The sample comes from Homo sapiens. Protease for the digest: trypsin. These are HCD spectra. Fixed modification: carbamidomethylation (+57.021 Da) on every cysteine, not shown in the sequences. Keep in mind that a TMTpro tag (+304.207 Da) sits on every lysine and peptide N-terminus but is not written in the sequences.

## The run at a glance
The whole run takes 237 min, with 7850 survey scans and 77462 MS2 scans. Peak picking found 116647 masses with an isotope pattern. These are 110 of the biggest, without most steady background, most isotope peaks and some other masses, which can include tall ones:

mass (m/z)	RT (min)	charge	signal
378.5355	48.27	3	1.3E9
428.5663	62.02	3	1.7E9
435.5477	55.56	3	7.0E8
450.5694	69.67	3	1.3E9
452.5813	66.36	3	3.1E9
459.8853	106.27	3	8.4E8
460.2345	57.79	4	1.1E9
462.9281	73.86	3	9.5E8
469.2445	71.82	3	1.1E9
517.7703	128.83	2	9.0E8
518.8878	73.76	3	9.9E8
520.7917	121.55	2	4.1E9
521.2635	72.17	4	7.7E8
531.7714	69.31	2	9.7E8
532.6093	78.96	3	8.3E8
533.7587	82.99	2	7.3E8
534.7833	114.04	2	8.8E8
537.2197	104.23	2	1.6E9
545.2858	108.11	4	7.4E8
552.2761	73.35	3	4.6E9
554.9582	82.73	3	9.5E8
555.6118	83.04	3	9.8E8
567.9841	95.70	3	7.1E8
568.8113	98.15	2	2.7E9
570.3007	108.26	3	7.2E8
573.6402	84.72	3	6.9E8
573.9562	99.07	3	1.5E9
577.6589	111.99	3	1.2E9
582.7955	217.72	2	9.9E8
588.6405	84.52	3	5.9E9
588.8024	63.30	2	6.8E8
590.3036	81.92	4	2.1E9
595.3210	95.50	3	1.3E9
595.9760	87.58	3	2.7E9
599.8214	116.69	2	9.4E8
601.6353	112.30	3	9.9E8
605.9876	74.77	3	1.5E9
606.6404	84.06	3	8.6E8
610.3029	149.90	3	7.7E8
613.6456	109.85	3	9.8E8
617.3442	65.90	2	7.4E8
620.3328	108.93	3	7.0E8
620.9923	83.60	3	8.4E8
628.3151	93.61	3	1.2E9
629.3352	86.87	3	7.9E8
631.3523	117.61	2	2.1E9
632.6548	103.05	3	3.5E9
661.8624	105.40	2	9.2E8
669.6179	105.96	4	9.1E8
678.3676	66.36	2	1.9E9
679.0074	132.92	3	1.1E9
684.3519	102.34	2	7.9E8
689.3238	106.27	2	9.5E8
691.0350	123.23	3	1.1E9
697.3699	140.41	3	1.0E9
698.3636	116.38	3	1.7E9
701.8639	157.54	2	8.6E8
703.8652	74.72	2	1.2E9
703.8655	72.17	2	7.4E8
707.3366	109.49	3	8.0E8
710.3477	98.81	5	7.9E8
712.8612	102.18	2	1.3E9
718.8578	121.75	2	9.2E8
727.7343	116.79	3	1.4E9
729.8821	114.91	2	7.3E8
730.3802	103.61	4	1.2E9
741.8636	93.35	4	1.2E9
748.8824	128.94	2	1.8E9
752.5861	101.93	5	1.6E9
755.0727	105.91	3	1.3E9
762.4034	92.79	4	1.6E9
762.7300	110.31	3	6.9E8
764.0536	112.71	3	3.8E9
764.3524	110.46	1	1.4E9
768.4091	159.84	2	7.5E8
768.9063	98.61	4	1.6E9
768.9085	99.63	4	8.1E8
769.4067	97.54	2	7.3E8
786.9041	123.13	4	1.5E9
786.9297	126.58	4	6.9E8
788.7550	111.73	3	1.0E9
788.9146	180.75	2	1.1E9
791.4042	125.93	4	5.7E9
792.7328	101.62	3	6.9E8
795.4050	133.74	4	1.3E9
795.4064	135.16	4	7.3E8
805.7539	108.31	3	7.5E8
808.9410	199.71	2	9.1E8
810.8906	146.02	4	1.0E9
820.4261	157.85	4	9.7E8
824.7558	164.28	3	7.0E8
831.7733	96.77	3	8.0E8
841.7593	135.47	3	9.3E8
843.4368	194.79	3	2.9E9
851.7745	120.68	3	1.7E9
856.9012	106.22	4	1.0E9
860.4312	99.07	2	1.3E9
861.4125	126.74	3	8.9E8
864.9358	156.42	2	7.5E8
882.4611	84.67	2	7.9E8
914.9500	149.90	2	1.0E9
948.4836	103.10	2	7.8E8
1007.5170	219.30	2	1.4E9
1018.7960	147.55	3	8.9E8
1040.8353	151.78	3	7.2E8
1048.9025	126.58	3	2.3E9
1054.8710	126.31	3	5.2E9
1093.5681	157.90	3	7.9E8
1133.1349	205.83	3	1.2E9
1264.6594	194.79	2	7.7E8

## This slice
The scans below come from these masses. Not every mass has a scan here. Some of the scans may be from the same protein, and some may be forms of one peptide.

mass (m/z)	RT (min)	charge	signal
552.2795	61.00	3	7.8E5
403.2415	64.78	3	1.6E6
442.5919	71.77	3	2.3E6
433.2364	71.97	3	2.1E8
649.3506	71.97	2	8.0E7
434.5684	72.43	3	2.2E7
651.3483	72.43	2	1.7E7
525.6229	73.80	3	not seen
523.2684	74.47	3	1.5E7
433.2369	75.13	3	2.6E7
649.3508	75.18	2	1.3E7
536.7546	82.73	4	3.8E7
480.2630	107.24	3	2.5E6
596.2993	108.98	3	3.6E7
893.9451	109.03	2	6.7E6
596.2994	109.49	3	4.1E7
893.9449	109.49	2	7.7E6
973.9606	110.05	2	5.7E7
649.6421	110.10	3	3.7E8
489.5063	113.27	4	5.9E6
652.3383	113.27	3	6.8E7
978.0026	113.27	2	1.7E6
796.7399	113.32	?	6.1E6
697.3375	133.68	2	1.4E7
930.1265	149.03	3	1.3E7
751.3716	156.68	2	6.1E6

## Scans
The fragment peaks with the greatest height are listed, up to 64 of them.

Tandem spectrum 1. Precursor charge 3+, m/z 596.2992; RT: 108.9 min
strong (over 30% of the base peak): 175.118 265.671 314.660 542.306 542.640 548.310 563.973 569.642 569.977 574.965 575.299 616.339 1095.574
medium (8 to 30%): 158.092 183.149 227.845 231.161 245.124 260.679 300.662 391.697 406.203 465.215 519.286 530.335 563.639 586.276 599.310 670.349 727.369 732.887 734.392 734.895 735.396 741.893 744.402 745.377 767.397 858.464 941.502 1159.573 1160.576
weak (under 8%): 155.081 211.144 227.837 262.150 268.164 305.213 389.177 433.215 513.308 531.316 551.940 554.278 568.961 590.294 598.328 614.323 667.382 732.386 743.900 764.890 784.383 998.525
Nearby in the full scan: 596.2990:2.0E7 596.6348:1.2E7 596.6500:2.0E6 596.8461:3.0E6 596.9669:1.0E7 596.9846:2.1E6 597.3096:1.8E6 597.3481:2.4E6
Best candidate: RS[+79.9663]PGM[+15.9949]LEPLGSSR 99%
Source protein: Serine/arginine repetitive matrix protein 2 (SRRM2, Q9UQ35)
Peak assignments: 158.092 y1-NH3, 175.118 y1, 231.161 b1^2, 245.124 y2-NH3, 262.150 y2, 265.671 b2-H3PO4^2, 268.164 int(PLG), 305.213 cleaved tag, 314.660 b2^2, 389.177 y4-NH3, 391.697 b4^2, 406.203 y4, 465.215 b5^2, 519.286 y5, 530.335 b2-H3PO4, 563.639 p-H3PO4^3, 563.973 p-H3PO4^3 iso1, 574.965 p-CH4SO^3, 575.299 p-CH4SO^3 iso1, 586.276 b7^2, 590.294 p-H2O^3, 598.328 y6-H2O, 599.310 y6-NH3, 616.339 y6, 727.369 y7-H2O, 745.377 y7, 858.464 y8, 941.502 y9-CH4SO, 998.525 y10-CH4SO, 1095.574 y11-CH4SO, 1159.573 y11, 1160.576 y11 iso1

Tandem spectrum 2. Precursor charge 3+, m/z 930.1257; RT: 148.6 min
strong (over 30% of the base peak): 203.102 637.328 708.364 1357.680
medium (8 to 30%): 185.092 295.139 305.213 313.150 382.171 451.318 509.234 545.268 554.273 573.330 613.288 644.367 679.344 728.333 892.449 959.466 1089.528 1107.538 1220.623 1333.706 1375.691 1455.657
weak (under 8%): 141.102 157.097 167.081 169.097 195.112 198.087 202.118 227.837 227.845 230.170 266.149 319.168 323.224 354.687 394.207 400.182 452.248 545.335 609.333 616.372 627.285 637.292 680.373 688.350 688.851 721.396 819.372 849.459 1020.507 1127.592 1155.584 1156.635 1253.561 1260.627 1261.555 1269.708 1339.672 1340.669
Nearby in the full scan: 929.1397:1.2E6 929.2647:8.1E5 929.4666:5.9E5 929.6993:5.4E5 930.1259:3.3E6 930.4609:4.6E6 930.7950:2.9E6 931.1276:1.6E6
Best candidate: M[+15.9949]GQAPSQSLLPPAQDQPRS[+79.9663]PVPS 99%
Source protein: Serine/arginine repetitive matrix protein 2 (SRRM2, Q9UQ35)
Peak assignments: 141.102 int(AP-CO), 169.097 int(AP), 185.092 y2-H2O, 195.112 int(PP), 203.102 y2, 266.149 int(PPA), 295.139 int(PSQ-H2O), 305.213 cleaved tag, 313.150 int(PSQ), 394.207 int(PPAQ), 400.182 int(PSQS), 452.248 b1, 509.234 int(PPAQD), 573.330 b3-CH4SO, 609.333 a3, 637.292 int(PPAQDQ), 637.328 b3, 644.367 b4-CH4SO, 679.344 y13-H3PO4^2, 680.373 a4, 708.364 b4, 721.396 y7-H3PO4, 728.333 y13^2, 819.372 y7, 849.459 y8-H3PO4, 892.449 b6, 1020.507 b7, 1089.528 b8-H2O, 1107.538 b8, 1220.623 b9, 1260.627 y12-H3PO4, 1261.555 y11, 1269.708 b10-CH4SO, 1333.706 b10, 1357.680 y13-H3PO4, 1455.657 y13

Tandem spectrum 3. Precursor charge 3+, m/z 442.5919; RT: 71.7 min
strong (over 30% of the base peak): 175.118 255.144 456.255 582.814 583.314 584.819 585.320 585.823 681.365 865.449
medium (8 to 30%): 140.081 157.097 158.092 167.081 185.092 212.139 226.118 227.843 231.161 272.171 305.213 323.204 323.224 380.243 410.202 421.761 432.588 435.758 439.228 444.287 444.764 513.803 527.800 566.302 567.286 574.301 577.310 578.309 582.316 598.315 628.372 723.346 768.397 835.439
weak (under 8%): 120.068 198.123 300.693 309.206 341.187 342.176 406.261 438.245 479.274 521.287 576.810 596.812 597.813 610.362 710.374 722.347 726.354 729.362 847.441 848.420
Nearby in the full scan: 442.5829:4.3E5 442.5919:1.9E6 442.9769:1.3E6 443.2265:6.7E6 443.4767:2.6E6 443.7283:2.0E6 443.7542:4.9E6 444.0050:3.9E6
Best candidate: RPSPQPSPR 99%
Source protein: Serine/arginine repetitive matrix protein 2 (SRRM2, Q9UQ35)
Peak assignments: 157.097 int(PS-CO), 158.092 y1-NH3, 167.081 int(PS-H2O), 175.118 y1, 185.092 int(PS), 198.123 int(PQ-CO), 226.118 int(PQ), 231.161 b1^2, 255.144 y2-NH3, 272.171 y2, 305.213 cleaved tag, 323.204 b3^2, 341.187 y6^2, 342.176 y3-NH3, 410.202 int(PSPQ), 435.758 b5^2, 438.245 y4-H2O, 439.228 y4-NH3, 456.255 y4, 527.800 b7^2, 566.302 y5-H2O, 567.286 y5-NH3, 628.372 b3-NH3, 681.365 y6, 768.397 y7, 847.441 y8-H2O, 848.420 y8-NH3, 865.449 y8

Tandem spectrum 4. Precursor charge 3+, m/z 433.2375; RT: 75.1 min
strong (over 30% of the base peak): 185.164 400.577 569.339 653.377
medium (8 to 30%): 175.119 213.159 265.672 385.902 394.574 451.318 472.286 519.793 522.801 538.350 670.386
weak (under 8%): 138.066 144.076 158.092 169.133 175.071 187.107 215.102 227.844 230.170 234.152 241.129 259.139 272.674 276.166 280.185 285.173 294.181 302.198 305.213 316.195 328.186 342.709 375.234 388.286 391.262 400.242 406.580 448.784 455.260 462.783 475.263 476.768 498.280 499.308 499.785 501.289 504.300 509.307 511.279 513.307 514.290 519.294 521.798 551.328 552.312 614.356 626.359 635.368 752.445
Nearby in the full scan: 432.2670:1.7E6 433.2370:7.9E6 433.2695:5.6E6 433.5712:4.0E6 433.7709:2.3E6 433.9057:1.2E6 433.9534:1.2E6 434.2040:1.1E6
Best candidate: S[+79.9663]RTPPVTR 98%
Source protein: Serine/arginine repetitive matrix protein 2 (SRRM2, Q9UQ35)
Peak assignments: 158.092 y1-NH3, 175.119 y1, 259.139 y2-NH3, 265.672 b2-H3PO4^2, 276.166 y2, 285.173 y5^2, 294.181 int(PPV), 305.213 cleaved tag, 316.195 b3-H3PO4^2, 375.234 y3, 400.577 p-H3PO4^3, 455.260 y4-NH3, 462.783 b6-H3PO4^2, 472.286 y4, 513.307 b7-H3PO4^2, 551.328 y5-H2O, 552.312 y5-NH3, 569.339 y5, 670.386 y6

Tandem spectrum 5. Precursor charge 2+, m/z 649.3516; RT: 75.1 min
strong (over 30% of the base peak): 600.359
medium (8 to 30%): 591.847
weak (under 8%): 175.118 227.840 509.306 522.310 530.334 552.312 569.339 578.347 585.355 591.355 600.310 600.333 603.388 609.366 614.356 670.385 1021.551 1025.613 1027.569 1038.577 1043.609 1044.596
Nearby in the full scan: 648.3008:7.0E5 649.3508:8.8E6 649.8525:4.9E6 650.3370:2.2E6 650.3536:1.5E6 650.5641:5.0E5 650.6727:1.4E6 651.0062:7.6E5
The same neutral mass as scan 4, in a different charge state and at about the same time. Shared peaks include that scan's y1, y5 and y6.
Best candidate: S[+79.9663]RTPPVTR 85%
Source protein: Serine/arginine repetitive matrix protein 2 (SRRM2, Q9UQ35)
Peak assignments: 175.118 y1, 530.334 b2-H3PO4, 552.312 y5-NH3, 569.339 y5, 600.310 a2, 600.359 p-H3PO4^2, 670.385 y6, 1025.613 b7-H3PO4

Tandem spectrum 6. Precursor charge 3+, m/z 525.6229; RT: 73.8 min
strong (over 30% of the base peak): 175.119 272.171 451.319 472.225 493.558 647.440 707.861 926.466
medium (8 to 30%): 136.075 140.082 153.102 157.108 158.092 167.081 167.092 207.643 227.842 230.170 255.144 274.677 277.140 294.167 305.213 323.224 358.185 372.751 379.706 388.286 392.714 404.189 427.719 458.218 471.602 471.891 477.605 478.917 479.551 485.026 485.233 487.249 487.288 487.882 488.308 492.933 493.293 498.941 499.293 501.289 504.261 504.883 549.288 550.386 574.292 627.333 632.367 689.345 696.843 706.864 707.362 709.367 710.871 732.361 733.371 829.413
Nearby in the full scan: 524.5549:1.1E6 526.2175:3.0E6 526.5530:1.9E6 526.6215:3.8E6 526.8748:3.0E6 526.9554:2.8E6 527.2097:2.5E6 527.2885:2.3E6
Best candidate: SRTPPSAPSQSR 99%
Source protein: Serine/arginine repetitive matrix protein 2 (SRRM2, Q9UQ35)
Peak assignments: 157.108 y1-H2O, 158.092 y1-NH3, 175.119 y1, 274.677 b2^2, 305.213 cleaved tag, 501.289 b7^2, 574.292 y5, 632.367 b3-NH3, 732.361 y7, 829.413 y8, 926.466 y9

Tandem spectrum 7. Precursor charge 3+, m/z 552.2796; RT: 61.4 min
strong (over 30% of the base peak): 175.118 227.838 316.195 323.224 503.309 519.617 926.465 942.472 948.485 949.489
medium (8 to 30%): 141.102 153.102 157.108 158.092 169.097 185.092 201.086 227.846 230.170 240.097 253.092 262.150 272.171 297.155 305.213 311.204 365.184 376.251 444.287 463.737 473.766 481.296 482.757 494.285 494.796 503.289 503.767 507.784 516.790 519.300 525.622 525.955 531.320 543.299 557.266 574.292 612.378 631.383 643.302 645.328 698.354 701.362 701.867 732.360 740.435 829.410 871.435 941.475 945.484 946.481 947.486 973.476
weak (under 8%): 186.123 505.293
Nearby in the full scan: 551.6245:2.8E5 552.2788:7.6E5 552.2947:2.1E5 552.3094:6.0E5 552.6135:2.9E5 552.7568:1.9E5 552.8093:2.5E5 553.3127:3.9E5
Compared with scan 6, the neutral mass is about 79.97 Da heavier. Shared peaks include that scan's y1, y5, y7, y8 and y9.
Best candidate: SRT[+79.9663]PPSAPSQSR 95%
Source protein: Serine/arginine repetitive matrix protein 2 (SRRM2, Q9UQ35)
Peak assignments: 157.108 y1-H2O, 158.092 y1-NH3, 175.118 y1, 262.150 y2, 305.213 cleaved tag, 316.195 b3-H3PO4^2, 365.184 b3^2, 463.737 y9^2, 519.617 p-H3PO4^3, 531.320 b2-NH3, 557.266 y5-NH3, 574.292 y5, 631.383 b3-H3PO4, 645.328 y6, 701.362 a3, 732.360 y7, 829.410 y8, 926.465 y9

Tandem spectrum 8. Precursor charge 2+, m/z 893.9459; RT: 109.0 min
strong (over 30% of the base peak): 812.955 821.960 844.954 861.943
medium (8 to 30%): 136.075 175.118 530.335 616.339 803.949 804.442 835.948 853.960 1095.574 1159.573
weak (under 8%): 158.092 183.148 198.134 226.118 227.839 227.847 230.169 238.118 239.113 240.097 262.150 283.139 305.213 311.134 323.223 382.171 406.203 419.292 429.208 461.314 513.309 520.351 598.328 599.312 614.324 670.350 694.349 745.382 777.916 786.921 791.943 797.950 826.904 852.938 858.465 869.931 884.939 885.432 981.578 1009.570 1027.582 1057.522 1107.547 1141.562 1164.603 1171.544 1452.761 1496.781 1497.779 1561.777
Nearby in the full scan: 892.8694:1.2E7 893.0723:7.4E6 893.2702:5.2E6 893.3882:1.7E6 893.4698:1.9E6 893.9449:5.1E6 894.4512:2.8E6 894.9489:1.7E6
The same neutral mass as scan 1, at another charge and at about the same time. Recurring here: that scan's y1, y2, y4, y6, y7, y8 and y11.
Best candidate: RS[+79.9663]PGM[+15.9949]LEPLGSSR 99%
Source protein: Serine/arginine repetitive matrix protein 2 (SRRM2, Q9UQ35)
Peak assignments: 158.092 y1-NH3, 175.118 y1, 262.150 y2, 305.213 cleaved tag, 406.203 y4, 461.314 b1, 530.335 b2-H3PO4, 598.328 y6-H2O, 599.312 y6-NH3, 616.339 y6, 745.382 y7, 844.954 p-H3PO4^2, 858.465 y8, 861.943 p-CH4SO^2, 884.939 p-H2O^2, 885.432 p-NH3^2, 1095.574 y11-CH4SO, 1107.547 b7-CH4SO, 1141.562 y11-H2O, 1159.573 y11, 1171.544 b7

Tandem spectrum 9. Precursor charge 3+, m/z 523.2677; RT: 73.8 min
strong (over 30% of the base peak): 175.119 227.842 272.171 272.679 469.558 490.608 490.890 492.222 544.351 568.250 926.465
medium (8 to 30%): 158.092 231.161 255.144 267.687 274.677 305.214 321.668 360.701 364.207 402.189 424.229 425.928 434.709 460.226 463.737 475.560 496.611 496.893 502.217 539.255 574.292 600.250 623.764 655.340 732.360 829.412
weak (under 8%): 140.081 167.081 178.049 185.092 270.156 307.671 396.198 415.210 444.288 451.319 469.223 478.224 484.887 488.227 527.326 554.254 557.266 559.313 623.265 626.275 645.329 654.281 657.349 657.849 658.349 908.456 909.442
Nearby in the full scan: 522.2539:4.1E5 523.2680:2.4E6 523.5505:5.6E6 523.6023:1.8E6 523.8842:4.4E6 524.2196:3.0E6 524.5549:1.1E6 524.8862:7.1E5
Against scan 7, the neutral mass is about 87.04 Da lighter. The peaks in common include scan 7's y1, y5, y6, y7, y8, y9 and y9^2. Shifted by that mass, divided by the ion's charge: that scan's b3^2 to 321.668 (b2^2 here).
Best candidate: RT[+79.9663]PPSAPSQSR 99%
Source protein: Serine/arginine repetitive matrix protein 2 (SRRM2, Q9UQ35)
Peak assignments: 158.092 y1-NH3, 175.119 y1, 231.161 b1^2, 272.679 b2-H3PO4^2, 305.214 cleaved tag, 321.668 b2^2, 415.210 y8^2, 463.737 y9^2, 490.608 p-H3PO4^3, 544.351 b2-H3PO4, 557.266 y5-NH3, 574.292 y5, 645.329 y6, 732.360 y7, 829.412 y8, 908.456 y9-H2O, 909.442 y9-NH3, 926.465 y9

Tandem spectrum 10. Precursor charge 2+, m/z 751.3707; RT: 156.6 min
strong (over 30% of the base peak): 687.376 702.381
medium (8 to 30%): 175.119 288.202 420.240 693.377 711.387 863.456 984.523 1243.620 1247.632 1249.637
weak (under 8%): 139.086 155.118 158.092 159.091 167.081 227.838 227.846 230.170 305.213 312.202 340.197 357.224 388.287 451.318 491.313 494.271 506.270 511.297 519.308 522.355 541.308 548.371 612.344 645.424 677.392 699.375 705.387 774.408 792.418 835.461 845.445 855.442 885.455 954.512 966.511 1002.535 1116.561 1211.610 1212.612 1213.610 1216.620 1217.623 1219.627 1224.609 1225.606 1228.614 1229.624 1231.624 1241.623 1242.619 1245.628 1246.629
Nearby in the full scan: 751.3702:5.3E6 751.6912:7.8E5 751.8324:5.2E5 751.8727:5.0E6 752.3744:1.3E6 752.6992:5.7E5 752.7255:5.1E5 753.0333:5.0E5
Best candidate: DVWSAPSS[+79.9663]LR 75% or DVWSAPS[+79.9663]SLR 25%
Same sequence; the site is what is uncertain.
Source protein: Ubiquitin carboxyl-terminal hydrolase 43 (USP43, Q70EL4)
Peak assignments under the best match: 158.092 y1-NH3, 159.091 imm. W, 175.119 y1, 288.202 y2, 305.213 cleaved tag, 357.224 y3-H3PO4, 420.240 b1, 491.313 a2, 519.308 b2, 541.308 y5-H3PO4, 612.344 y6-H3PO4, 677.392 a3, 687.376 b3-H2O, 699.375 y7-H3PO4, 702.381 p-H3PO4^2, 705.387 b3, 774.408 b4-H2O, 792.418 b4, 835.461 a5, 845.445 b5-H2O, 863.456 b5, 885.455 y8-H3PO4, 984.523 y9-H3PO4, 1116.561 b8-H3PO4

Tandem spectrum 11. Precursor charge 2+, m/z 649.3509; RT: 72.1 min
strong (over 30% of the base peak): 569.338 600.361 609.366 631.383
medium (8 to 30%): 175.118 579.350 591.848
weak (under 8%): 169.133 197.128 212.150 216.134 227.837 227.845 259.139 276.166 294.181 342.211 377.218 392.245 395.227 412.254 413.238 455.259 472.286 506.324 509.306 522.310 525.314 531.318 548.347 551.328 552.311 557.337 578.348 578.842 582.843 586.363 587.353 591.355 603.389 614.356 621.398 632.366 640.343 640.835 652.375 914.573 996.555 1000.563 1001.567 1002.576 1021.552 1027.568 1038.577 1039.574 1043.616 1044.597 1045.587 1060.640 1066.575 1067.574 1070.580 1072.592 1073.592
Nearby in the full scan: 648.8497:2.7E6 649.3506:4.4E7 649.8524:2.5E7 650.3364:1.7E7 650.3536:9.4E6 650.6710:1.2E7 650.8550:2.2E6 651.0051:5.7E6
The same neutral mass as scan 4, in a different charge state, but 3 min earlier. A modification may sit on another residue here, which would move the fragments between the two sites. The peaks in common include scan 4's y1, y2, y4 and y5.
Best candidate: SRT[+79.9663]PPVTR 99%
Source protein: Serine/arginine repetitive matrix protein 2 (SRRM2, Q9UQ35)
Peak assignments: 169.133 int(PV-CO), 175.118 y1, 197.128 int(PV), 259.139 y2-NH3, 276.166 y2, 294.181 int(PPV), 392.245 b1, 395.227 int(PPVT), 455.259 y4-NH3, 472.286 y4, 531.318 b2-NH3, 548.347 b2, 551.328 y5-H2O, 552.311 y5-NH3, 569.338 y5, 600.361 p-H3PO4^2, 631.383 b3-H3PO4, 640.343 p-H2O^2, 640.835 p-NH3^2, 652.375 y6-H3PO4

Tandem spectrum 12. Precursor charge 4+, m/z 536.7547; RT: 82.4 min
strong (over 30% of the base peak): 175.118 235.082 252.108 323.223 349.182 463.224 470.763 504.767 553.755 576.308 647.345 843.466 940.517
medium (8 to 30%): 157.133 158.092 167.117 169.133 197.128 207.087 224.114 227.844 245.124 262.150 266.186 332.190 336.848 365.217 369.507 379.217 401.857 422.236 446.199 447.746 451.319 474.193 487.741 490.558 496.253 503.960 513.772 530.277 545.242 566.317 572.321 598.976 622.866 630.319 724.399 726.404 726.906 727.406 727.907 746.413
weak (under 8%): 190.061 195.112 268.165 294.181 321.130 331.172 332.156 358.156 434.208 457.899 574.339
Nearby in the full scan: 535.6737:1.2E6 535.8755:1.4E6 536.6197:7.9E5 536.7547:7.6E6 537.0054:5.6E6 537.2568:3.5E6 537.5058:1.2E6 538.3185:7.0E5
Best candidate: NHS[+79.9663]GSRT[+79.9663]PPVALNSSR 55% or NHSGS[+79.9663]RT[+79.9663]PPVALNSSR 20% or NHS[+79.9663]GS[+79.9663]RTPPVALNSSR 20%
Same sequence; the site is what is uncertain.
Source protein: Serine/arginine repetitive matrix protein 2 (SRRM2, Q9UQ35)
Peak assignments under the best match: 158.092 y1-NH3, 167.117 int(PP-CO), 169.133 int(PV-CO), 175.118 y1, 195.112 int(PP), 197.128 int(PV), 245.124 y2-NH3, 262.150 y2, 268.165 int(PVA), 294.181 int(PPV), 331.172 y3-H2O, 332.156 y3-NH3, 349.182 y3, 365.217 int(PPVA), 422.236 y8^2, 446.199 y4-NH3, 463.224 y4, 470.763 y9^2, 553.755 b7-H3PO4^2, 576.308 y5, 630.319 y6-NH3, 647.345 y6, 746.413 y7, 843.466 y8, 940.517 y9

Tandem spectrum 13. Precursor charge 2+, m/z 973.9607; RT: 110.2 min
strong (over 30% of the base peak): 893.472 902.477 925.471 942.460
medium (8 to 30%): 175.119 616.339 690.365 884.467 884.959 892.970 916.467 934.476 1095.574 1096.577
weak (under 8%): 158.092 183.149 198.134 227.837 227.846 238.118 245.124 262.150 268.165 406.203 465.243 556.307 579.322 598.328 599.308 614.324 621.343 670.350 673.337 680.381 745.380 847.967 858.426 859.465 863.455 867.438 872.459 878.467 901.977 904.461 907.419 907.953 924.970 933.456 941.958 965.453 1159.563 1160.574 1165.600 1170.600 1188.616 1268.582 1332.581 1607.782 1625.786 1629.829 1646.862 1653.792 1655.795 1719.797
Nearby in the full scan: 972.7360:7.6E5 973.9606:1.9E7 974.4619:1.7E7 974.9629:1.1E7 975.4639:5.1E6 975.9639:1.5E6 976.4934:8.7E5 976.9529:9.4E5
Relative to scan 8, the neutral mass is about 160.03 Da heavier. The peaks in common include scan 8's y1, y2, y4, y6, y7 and y11. Moved by the same mass: that scan's b1 to 621.343 (b2 here).
Best candidate: CRS[+79.9663]PGM[+15.9949]LEPLGSSR 99%
Source protein: Serine/arginine repetitive matrix protein 2 (SRRM2, Q9UQ35)
Peak assignments: 158.092 y1-NH3, 175.119 y1, 245.124 y2-NH3, 262.150 y2, 406.203 y4, 465.243 b1, 598.328 y6-H2O, 599.308 y6-NH3, 616.339 y6, 621.343 b2, 690.365 b3-H3PO4, 745.380 y7, 924.970 p-H3PO4^2, 941.958 p-CH4SO^2, 965.453 p-NH3^2, 1095.574 y11-CH4SO, 1159.563 y11

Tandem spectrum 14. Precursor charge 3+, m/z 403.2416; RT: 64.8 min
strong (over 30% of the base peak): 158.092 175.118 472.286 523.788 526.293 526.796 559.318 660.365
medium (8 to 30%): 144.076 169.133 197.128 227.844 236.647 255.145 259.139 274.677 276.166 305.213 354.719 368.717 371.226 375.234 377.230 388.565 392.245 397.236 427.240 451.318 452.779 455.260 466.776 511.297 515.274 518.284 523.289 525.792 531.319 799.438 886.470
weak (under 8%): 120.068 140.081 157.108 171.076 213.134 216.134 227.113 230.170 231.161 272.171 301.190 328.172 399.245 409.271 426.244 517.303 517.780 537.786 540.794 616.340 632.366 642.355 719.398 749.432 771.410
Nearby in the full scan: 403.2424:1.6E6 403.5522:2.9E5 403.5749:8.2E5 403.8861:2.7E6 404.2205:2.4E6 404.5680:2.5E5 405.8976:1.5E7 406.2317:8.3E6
Best candidate: SRTSPVTR 99%
Source protein: Serine/arginine repetitive matrix protein 2 (SRRM2, Q9UQ35)
Peak assignments: 157.108 y1-H2O, 158.092 y1-NH3, 169.133 int(PV-CO), 175.118 y1, 197.128 int(PV), 236.647 y4^2, 259.139 y2-NH3, 274.677 b2^2, 276.166 y2, 305.213 cleaved tag, 368.717 b4^2, 375.234 y3, 392.245 b1, 397.236 p-H2O^3, 455.260 y4-NH3, 466.776 b6^2, 472.286 y4, 517.303 b7^2, 531.319 b2-NH3, 559.318 y5, 632.366 b3-NH3, 642.355 y6-H2O, 660.365 y6, 719.398 b4-NH3, 799.438 y7-NH3

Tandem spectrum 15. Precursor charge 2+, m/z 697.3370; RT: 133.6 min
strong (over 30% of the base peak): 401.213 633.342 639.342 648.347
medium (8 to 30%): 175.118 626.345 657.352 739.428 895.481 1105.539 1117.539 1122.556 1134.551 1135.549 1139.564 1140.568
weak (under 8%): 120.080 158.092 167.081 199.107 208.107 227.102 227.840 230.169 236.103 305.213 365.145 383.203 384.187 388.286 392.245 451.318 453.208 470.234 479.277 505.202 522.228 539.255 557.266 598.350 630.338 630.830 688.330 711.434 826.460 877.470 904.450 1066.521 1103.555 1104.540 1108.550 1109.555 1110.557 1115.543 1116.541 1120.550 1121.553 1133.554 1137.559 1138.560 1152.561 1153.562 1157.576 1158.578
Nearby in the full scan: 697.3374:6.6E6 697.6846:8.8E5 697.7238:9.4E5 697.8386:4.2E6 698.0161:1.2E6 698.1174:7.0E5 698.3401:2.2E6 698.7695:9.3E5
Best candidate: SSFLSS[+79.9663]PER 99%
Source protein: C2 domain-containing protein 3 (C2CD3, Q4AC94)
Peak assignments: 120.080 imm. F, 158.092 y1-NH3, 175.118 y1, 199.107 int(PE-CO), 227.102 int(PE), 305.213 cleaved tag, 383.203 y3-H2O, 384.187 y3-NH3, 392.245 b1, 401.213 y3, 470.234 y4-H3PO4, 479.277 b2, 557.266 y5-H3PO4, 598.350 a3, 626.345 b3, 648.347 p-H3PO4^2, 688.330 p-H2O^2, 711.434 a4, 739.428 b4, 826.460 b5, 895.481 b6-H3PO4, 904.450 y8-H3PO4

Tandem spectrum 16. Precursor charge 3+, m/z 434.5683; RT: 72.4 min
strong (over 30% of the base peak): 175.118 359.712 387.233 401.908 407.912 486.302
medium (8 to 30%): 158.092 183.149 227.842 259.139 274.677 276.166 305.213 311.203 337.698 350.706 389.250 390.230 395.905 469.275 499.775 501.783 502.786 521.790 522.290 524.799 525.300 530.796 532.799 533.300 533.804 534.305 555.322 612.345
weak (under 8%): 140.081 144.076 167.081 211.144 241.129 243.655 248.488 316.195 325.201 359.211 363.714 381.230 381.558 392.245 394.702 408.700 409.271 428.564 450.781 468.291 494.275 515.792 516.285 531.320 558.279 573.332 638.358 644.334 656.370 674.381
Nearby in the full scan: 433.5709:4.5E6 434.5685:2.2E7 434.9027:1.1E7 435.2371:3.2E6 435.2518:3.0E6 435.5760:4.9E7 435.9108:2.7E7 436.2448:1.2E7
Best candidate: SRTS[+79.9663]PITR 85% or SRT[+79.9663]SPITR 15%
Same sequence; the site is what is uncertain.
Source protein: Serine/arginine repetitive matrix protein 2 (SRRM2, Q9UQ35)
Peak assignments under the best match: 158.092 y1-NH3, 175.118 y1, 183.149 int(PI-CO), 211.144 int(PI), 243.655 y4^2, 259.139 y2-NH3, 274.677 b2^2, 276.166 y2, 305.213 cleaved tag, 316.195 b3-H2O^2, 325.201 b3^2, 359.712 b4-H3PO4^2, 389.250 y3, 392.245 b1, 401.908 p-H3PO4^3, 408.700 b4^2, 428.564 p-H2O^3, 468.291 y4-H2O, 469.275 y4-NH3, 486.302 y4, 531.320 b2-NH3, 555.322 y5-H3PO4, 656.370 y6-H3PO4

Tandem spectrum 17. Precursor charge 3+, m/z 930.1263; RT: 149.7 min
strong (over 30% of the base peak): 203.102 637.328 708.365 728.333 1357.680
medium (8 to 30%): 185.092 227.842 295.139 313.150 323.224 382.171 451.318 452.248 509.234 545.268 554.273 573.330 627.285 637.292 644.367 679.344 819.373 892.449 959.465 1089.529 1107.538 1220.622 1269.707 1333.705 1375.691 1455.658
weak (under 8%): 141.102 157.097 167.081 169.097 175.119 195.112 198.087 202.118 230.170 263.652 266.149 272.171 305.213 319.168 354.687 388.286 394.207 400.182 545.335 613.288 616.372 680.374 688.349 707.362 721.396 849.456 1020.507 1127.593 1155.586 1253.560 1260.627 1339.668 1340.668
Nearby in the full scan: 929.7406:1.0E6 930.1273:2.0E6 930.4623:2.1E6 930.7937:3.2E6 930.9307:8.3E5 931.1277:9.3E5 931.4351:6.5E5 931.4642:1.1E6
Same precursor as scan 2. Shared peaks include scan 2's b7, b8, b9, b10, y2, y7, y13 and y13^2.
Best candidate: M[+15.9949]GQAPSQSLLPPAQDQPRS[+79.9663]PVPS 99%
Source protein: Serine/arginine repetitive matrix protein 2 (SRRM2, Q9UQ35)
Peak assignments: 141.102 int(AP-CO), 169.097 int(AP), 185.092 y2-H2O, 195.112 int(PP), 203.102 y2, 266.149 int(PPA), 295.139 int(PSQ-H2O), 305.213 cleaved tag, 313.150 int(PSQ), 394.207 int(PPAQ), 400.182 int(PSQS), 452.248 b1, 509.234 int(PPAQD), 573.330 b3-CH4SO, 637.292 int(PPAQDQ), 637.328 b3, 644.367 b4-CH4SO, 679.344 y13-H3PO4^2, 680.374 a4, 708.365 b4, 721.396 y7-H3PO4, 728.333 y13^2, 819.373 y7, 849.456 y8-H3PO4, 892.449 b6, 1020.507 b7, 1089.529 b8-H2O, 1107.538 b8, 1220.622 b9, 1260.627 y12-H3PO4, 1269.707 b10-CH4SO, 1333.705 b10, 1357.680 y13-H3PO4, 1455.658 y13

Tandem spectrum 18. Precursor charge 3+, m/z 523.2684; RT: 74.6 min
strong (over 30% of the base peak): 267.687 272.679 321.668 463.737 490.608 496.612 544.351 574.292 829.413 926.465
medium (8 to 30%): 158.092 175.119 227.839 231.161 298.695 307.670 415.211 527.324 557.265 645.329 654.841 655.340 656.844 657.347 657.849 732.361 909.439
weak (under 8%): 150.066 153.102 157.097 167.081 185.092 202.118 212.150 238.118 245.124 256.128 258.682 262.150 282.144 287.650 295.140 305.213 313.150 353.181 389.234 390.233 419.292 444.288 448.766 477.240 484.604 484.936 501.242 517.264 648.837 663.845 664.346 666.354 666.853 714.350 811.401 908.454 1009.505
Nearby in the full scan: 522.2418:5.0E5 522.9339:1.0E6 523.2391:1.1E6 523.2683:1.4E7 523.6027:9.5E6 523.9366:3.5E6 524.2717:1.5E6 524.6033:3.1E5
The same precursor as scan 9. Shared peaks include scan 9's y1, y5, y6, y7, y8, y8^2, y9 and y9^2.
Best candidate: RT[+79.9663]PPSAPSQSR 99%
Source protein: Serine/arginine repetitive matrix protein 2 (SRRM2, Q9UQ35)
Peak assignments: 157.097 int(PS-CO), 158.092 y1-NH3, 167.081 int(PS-H2O), 175.119 y1, 185.092 int(PS), 231.161 b1^2, 238.118 int(PSA-H2O), 245.124 y2-NH3, 256.128 int(PSA), 262.150 y2, 272.679 b2-H3PO4^2, 282.144 int(PPS), 287.650 y5^2, 295.140 int(PSQ-H2O), 305.213 cleaved tag, 313.150 int(PSQ), 321.668 b2^2, 353.181 int(PPSA), 415.211 y8^2, 448.766 b6-H3PO4^2, 463.737 y9^2, 477.240 y4, 490.608 p-H3PO4^3, 517.264 p-H2O^3, 544.351 b2-H3PO4, 557.265 y5-NH3, 574.292 y5, 645.329 y6, 714.350 y7-H2O, 732.361 y7, 811.401 y8-H2O, 829.413 y8, 908.454 y9-H2O, 909.439 y9-NH3, 926.465 y9, 1009.505 y10-H3PO4

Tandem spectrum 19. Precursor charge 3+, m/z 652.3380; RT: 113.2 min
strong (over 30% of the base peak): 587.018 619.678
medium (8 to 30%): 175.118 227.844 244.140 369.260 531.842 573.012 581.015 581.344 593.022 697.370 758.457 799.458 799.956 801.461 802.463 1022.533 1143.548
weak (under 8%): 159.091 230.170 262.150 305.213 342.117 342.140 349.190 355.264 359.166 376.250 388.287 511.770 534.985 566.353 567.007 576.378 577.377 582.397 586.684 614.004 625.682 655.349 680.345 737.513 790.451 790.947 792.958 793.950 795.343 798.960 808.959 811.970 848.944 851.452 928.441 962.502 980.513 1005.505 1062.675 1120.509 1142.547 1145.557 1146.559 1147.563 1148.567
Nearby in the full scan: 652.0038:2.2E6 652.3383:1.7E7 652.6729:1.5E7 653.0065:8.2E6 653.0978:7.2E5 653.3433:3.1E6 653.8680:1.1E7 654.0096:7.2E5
Best candidate: KPIDS[+79.9663]LRDS[+79.9663]R 99%
Source protein: Serine/arginine repetitive matrix protein 2 (SRRM2, Q9UQ35)
Peak assignments: 175.118 y1, 244.140 y2-H3PO4, 305.213 cleaved tag, 342.117 y2, 359.166 y3-H3PO4, 369.260 b1^2, 531.842 b4^2, 566.353 b5-H3PO4^2, 619.678 p-H3PO4^3, 737.513 b1, 758.457 b8-H3PO4^2, 795.343 y6-H3PO4, 1062.675 b4, 1120.509 y9-H3PO4

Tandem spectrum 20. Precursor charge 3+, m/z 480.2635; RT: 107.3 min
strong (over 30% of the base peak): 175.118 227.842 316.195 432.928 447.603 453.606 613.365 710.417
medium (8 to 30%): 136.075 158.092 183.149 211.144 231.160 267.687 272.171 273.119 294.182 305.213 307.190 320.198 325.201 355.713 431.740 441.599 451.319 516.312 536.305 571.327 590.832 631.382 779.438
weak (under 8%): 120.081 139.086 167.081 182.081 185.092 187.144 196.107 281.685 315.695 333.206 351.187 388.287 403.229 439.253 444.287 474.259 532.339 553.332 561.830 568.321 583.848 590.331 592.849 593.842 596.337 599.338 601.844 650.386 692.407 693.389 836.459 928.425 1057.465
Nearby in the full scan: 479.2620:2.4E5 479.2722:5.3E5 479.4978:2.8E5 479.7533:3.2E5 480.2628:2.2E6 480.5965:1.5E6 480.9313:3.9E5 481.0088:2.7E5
Best candidate: RTS[+79.9663]PPLLDR 98%
Source protein: Serine/arginine repetitive matrix protein 2 (SRRM2, Q9UQ35)
Peak assignments: 158.092 y1-NH3, 175.118 y1, 183.149 int(PL-CO), 211.144 int(PL), 231.160 b1^2, 273.119 y2-NH3, 281.685 b2^2, 305.213 cleaved tag, 307.190 y5^2, 316.195 b3-H3PO4^2, 355.713 y6^2, 403.229 y3, 439.253 int(PLLD), 447.603 p-H3PO4^3, 474.259 p-H2O^3, 516.312 y4, 536.305 int(PPLLD), 583.848 b8-H3PO4^2, 596.337 y5-NH3, 613.365 y5, 631.382 b3-H3PO4, 692.407 y6-H2O, 693.389 y6-NH3, 710.417 y6, 779.438 y7-H3PO4

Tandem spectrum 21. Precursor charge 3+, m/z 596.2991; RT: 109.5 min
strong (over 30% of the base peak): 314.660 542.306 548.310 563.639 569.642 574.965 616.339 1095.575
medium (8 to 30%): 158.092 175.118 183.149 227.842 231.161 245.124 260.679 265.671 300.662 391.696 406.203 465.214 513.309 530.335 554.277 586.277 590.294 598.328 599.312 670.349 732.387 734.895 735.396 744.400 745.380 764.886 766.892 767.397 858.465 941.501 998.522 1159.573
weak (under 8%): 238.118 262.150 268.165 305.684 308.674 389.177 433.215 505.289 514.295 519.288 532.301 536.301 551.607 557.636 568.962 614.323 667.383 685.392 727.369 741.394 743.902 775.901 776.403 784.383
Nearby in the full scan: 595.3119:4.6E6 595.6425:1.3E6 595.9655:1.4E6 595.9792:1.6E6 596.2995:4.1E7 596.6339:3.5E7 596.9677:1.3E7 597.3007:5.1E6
The same precursor as scan 1. The peaks in common include that scan's y1, y2, y4, y5, y6, y7, y8 and y11.
Best candidate: RS[+79.9663]PGM[+15.9949]LEPLGSSR 99%
Source protein: Serine/arginine repetitive matrix protein 2 (SRRM2, Q9UQ35)
Peak assignments: 158.092 y1-NH3, 175.118 y1, 231.161 b1^2, 245.124 y2-NH3, 262.150 y2, 265.671 b2-H3PO4^2, 268.165 int(PLG), 308.674 y6^2, 314.660 b2^2, 389.177 y4-NH3, 391.696 b4^2, 406.203 y4, 465.214 b5^2, 519.288 y5, 530.335 b2-H3PO4, 563.639 p-H3PO4^3, 574.965 p-CH4SO^3, 586.277 b7^2, 590.294 p-H2O^3, 598.328 y6-H2O, 599.312 y6-NH3, 616.339 y6, 727.369 y7-H2O, 745.380 y7, 858.465 y8, 941.501 y9-CH4SO, 998.522 y10-CH4SO, 1095.575 y11-CH4SO, 1159.573 y11

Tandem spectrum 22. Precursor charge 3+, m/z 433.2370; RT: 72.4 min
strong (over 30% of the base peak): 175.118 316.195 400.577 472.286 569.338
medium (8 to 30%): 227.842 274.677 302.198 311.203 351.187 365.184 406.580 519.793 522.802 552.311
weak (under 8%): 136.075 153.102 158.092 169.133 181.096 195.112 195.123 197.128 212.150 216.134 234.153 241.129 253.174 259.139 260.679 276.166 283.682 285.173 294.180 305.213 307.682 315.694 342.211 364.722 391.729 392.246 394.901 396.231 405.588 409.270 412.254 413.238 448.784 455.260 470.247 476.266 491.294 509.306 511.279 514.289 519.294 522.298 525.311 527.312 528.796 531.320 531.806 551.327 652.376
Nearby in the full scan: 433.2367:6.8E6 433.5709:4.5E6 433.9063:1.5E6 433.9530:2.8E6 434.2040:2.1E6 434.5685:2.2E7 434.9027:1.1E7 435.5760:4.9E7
Same precursor as scan 4, but 3 min earlier. A modification may sit on another residue here, which would move the fragments between the two sites. Recurring here: that scan's y1, y2, y4, y5 and y5^2.
Best candidate: SRT[+79.9663]PPVTR 99%
Source protein: Serine/arginine repetitive matrix protein 2 (SRRM2, Q9UQ35)
Peak assignments: 158.092 y1-NH3, 169.133 int(PV-CO), 175.118 y1, 195.112 int(PP), 197.128 int(PV), 259.139 y2-NH3, 274.677 b2^2, 276.166 y2, 285.173 y5^2, 294.180 int(PPV), 305.213 cleaved tag, 316.195 b3-H3PO4^2, 364.722 b4-H3PO4^2, 365.184 b3^2, 392.246 b1, 400.577 p-H3PO4^3, 455.260 y4-NH3, 472.286 y4, 531.320 b2-NH3, 551.327 y5-H2O, 552.311 y5-NH3, 569.338 y5, 652.376 y6-H3PO4

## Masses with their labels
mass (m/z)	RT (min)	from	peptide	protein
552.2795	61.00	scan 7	SRT[+79.9663]PPSAPSQSR	SRRM2
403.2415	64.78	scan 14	SRTSPVTR	SRRM2
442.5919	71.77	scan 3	RPSPQPSPR	SRRM2
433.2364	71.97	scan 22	SRT[+79.9663]PPVTR	SRRM2
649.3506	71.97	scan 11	SRT[+79.9663]PPVTR	SRRM2
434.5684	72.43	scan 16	SRTS[+79.9663]PITR (site uncertain)	SRRM2
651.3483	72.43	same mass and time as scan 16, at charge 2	SRTS[+79.9663]PITR (site uncertain)	SRRM2
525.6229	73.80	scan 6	SRTPPSAPSQSR	SRRM2
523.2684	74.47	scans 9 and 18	RT[+79.9663]PPSAPSQSR	SRRM2
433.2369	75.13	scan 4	S[+79.9663]RTPPVTR	SRRM2
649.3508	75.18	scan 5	S[+79.9663]RTPPVTR	SRRM2
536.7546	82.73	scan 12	NHS[+79.9663]GSRT[+79.9663]PPVALNSSR (site uncertain)	SRRM2
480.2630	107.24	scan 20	RTS[+79.9663]PPLLDR	SRRM2
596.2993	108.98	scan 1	RS[+79.9663]PGM[+15.9949]LEPLGSSR	SRRM2
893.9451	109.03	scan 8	RS[+79.9663]PGM[+15.9949]LEPLGSSR	SRRM2
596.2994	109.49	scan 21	RS[+79.9663]PGM[+15.9949]LEPLGSSR	SRRM2
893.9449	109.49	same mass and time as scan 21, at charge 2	RS[+79.9663]PGM[+15.9949]LEPLGSSR	SRRM2
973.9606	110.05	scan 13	CRS[+79.9663]PGM[+15.9949]LEPLGSSR	SRRM2
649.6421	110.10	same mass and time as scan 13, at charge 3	CRS[+79.9663]PGM[+15.9949]LEPLGSSR	SRRM2
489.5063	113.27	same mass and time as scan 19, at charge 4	KPIDS[+79.9663]LRDS[+79.9663]R	SRRM2
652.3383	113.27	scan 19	KPIDS[+79.9663]LRDS[+79.9663]R	SRRM2
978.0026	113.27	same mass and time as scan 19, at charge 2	KPIDS[+79.9663]LRDS[+79.9663]R	SRRM2
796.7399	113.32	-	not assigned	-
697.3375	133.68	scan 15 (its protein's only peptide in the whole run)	SSFLSS[+79.9663]PER	C2CD3 (rests on one peptide)
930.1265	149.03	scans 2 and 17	M[+15.9949]GQAPSQSLLPPAQDQPRS[+79.9663]PVPS	SRRM2
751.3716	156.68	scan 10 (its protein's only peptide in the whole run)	DVWSAPSS[+79.9663]LR (site uncertain)	USP43 (rests on one peptide)

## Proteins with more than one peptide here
- Scans 1, 2, 3, 4, 5, 6, 7, 8, 9, 11, 12, 13, 14, 16, 17, 18, 19, 20, 21 and 22: 12 peptides of Serine/arginine repetitive matrix protein 2 (SRRM2, Q9UQ35). These scans cover residues 1925-1932, 1972-1979, 1984-1991, 2098-2113, 2130-2143, 2396-2404, 2407-2418, 2431-2453, 2680-2689 and 2700-2708 of its 2752 residues.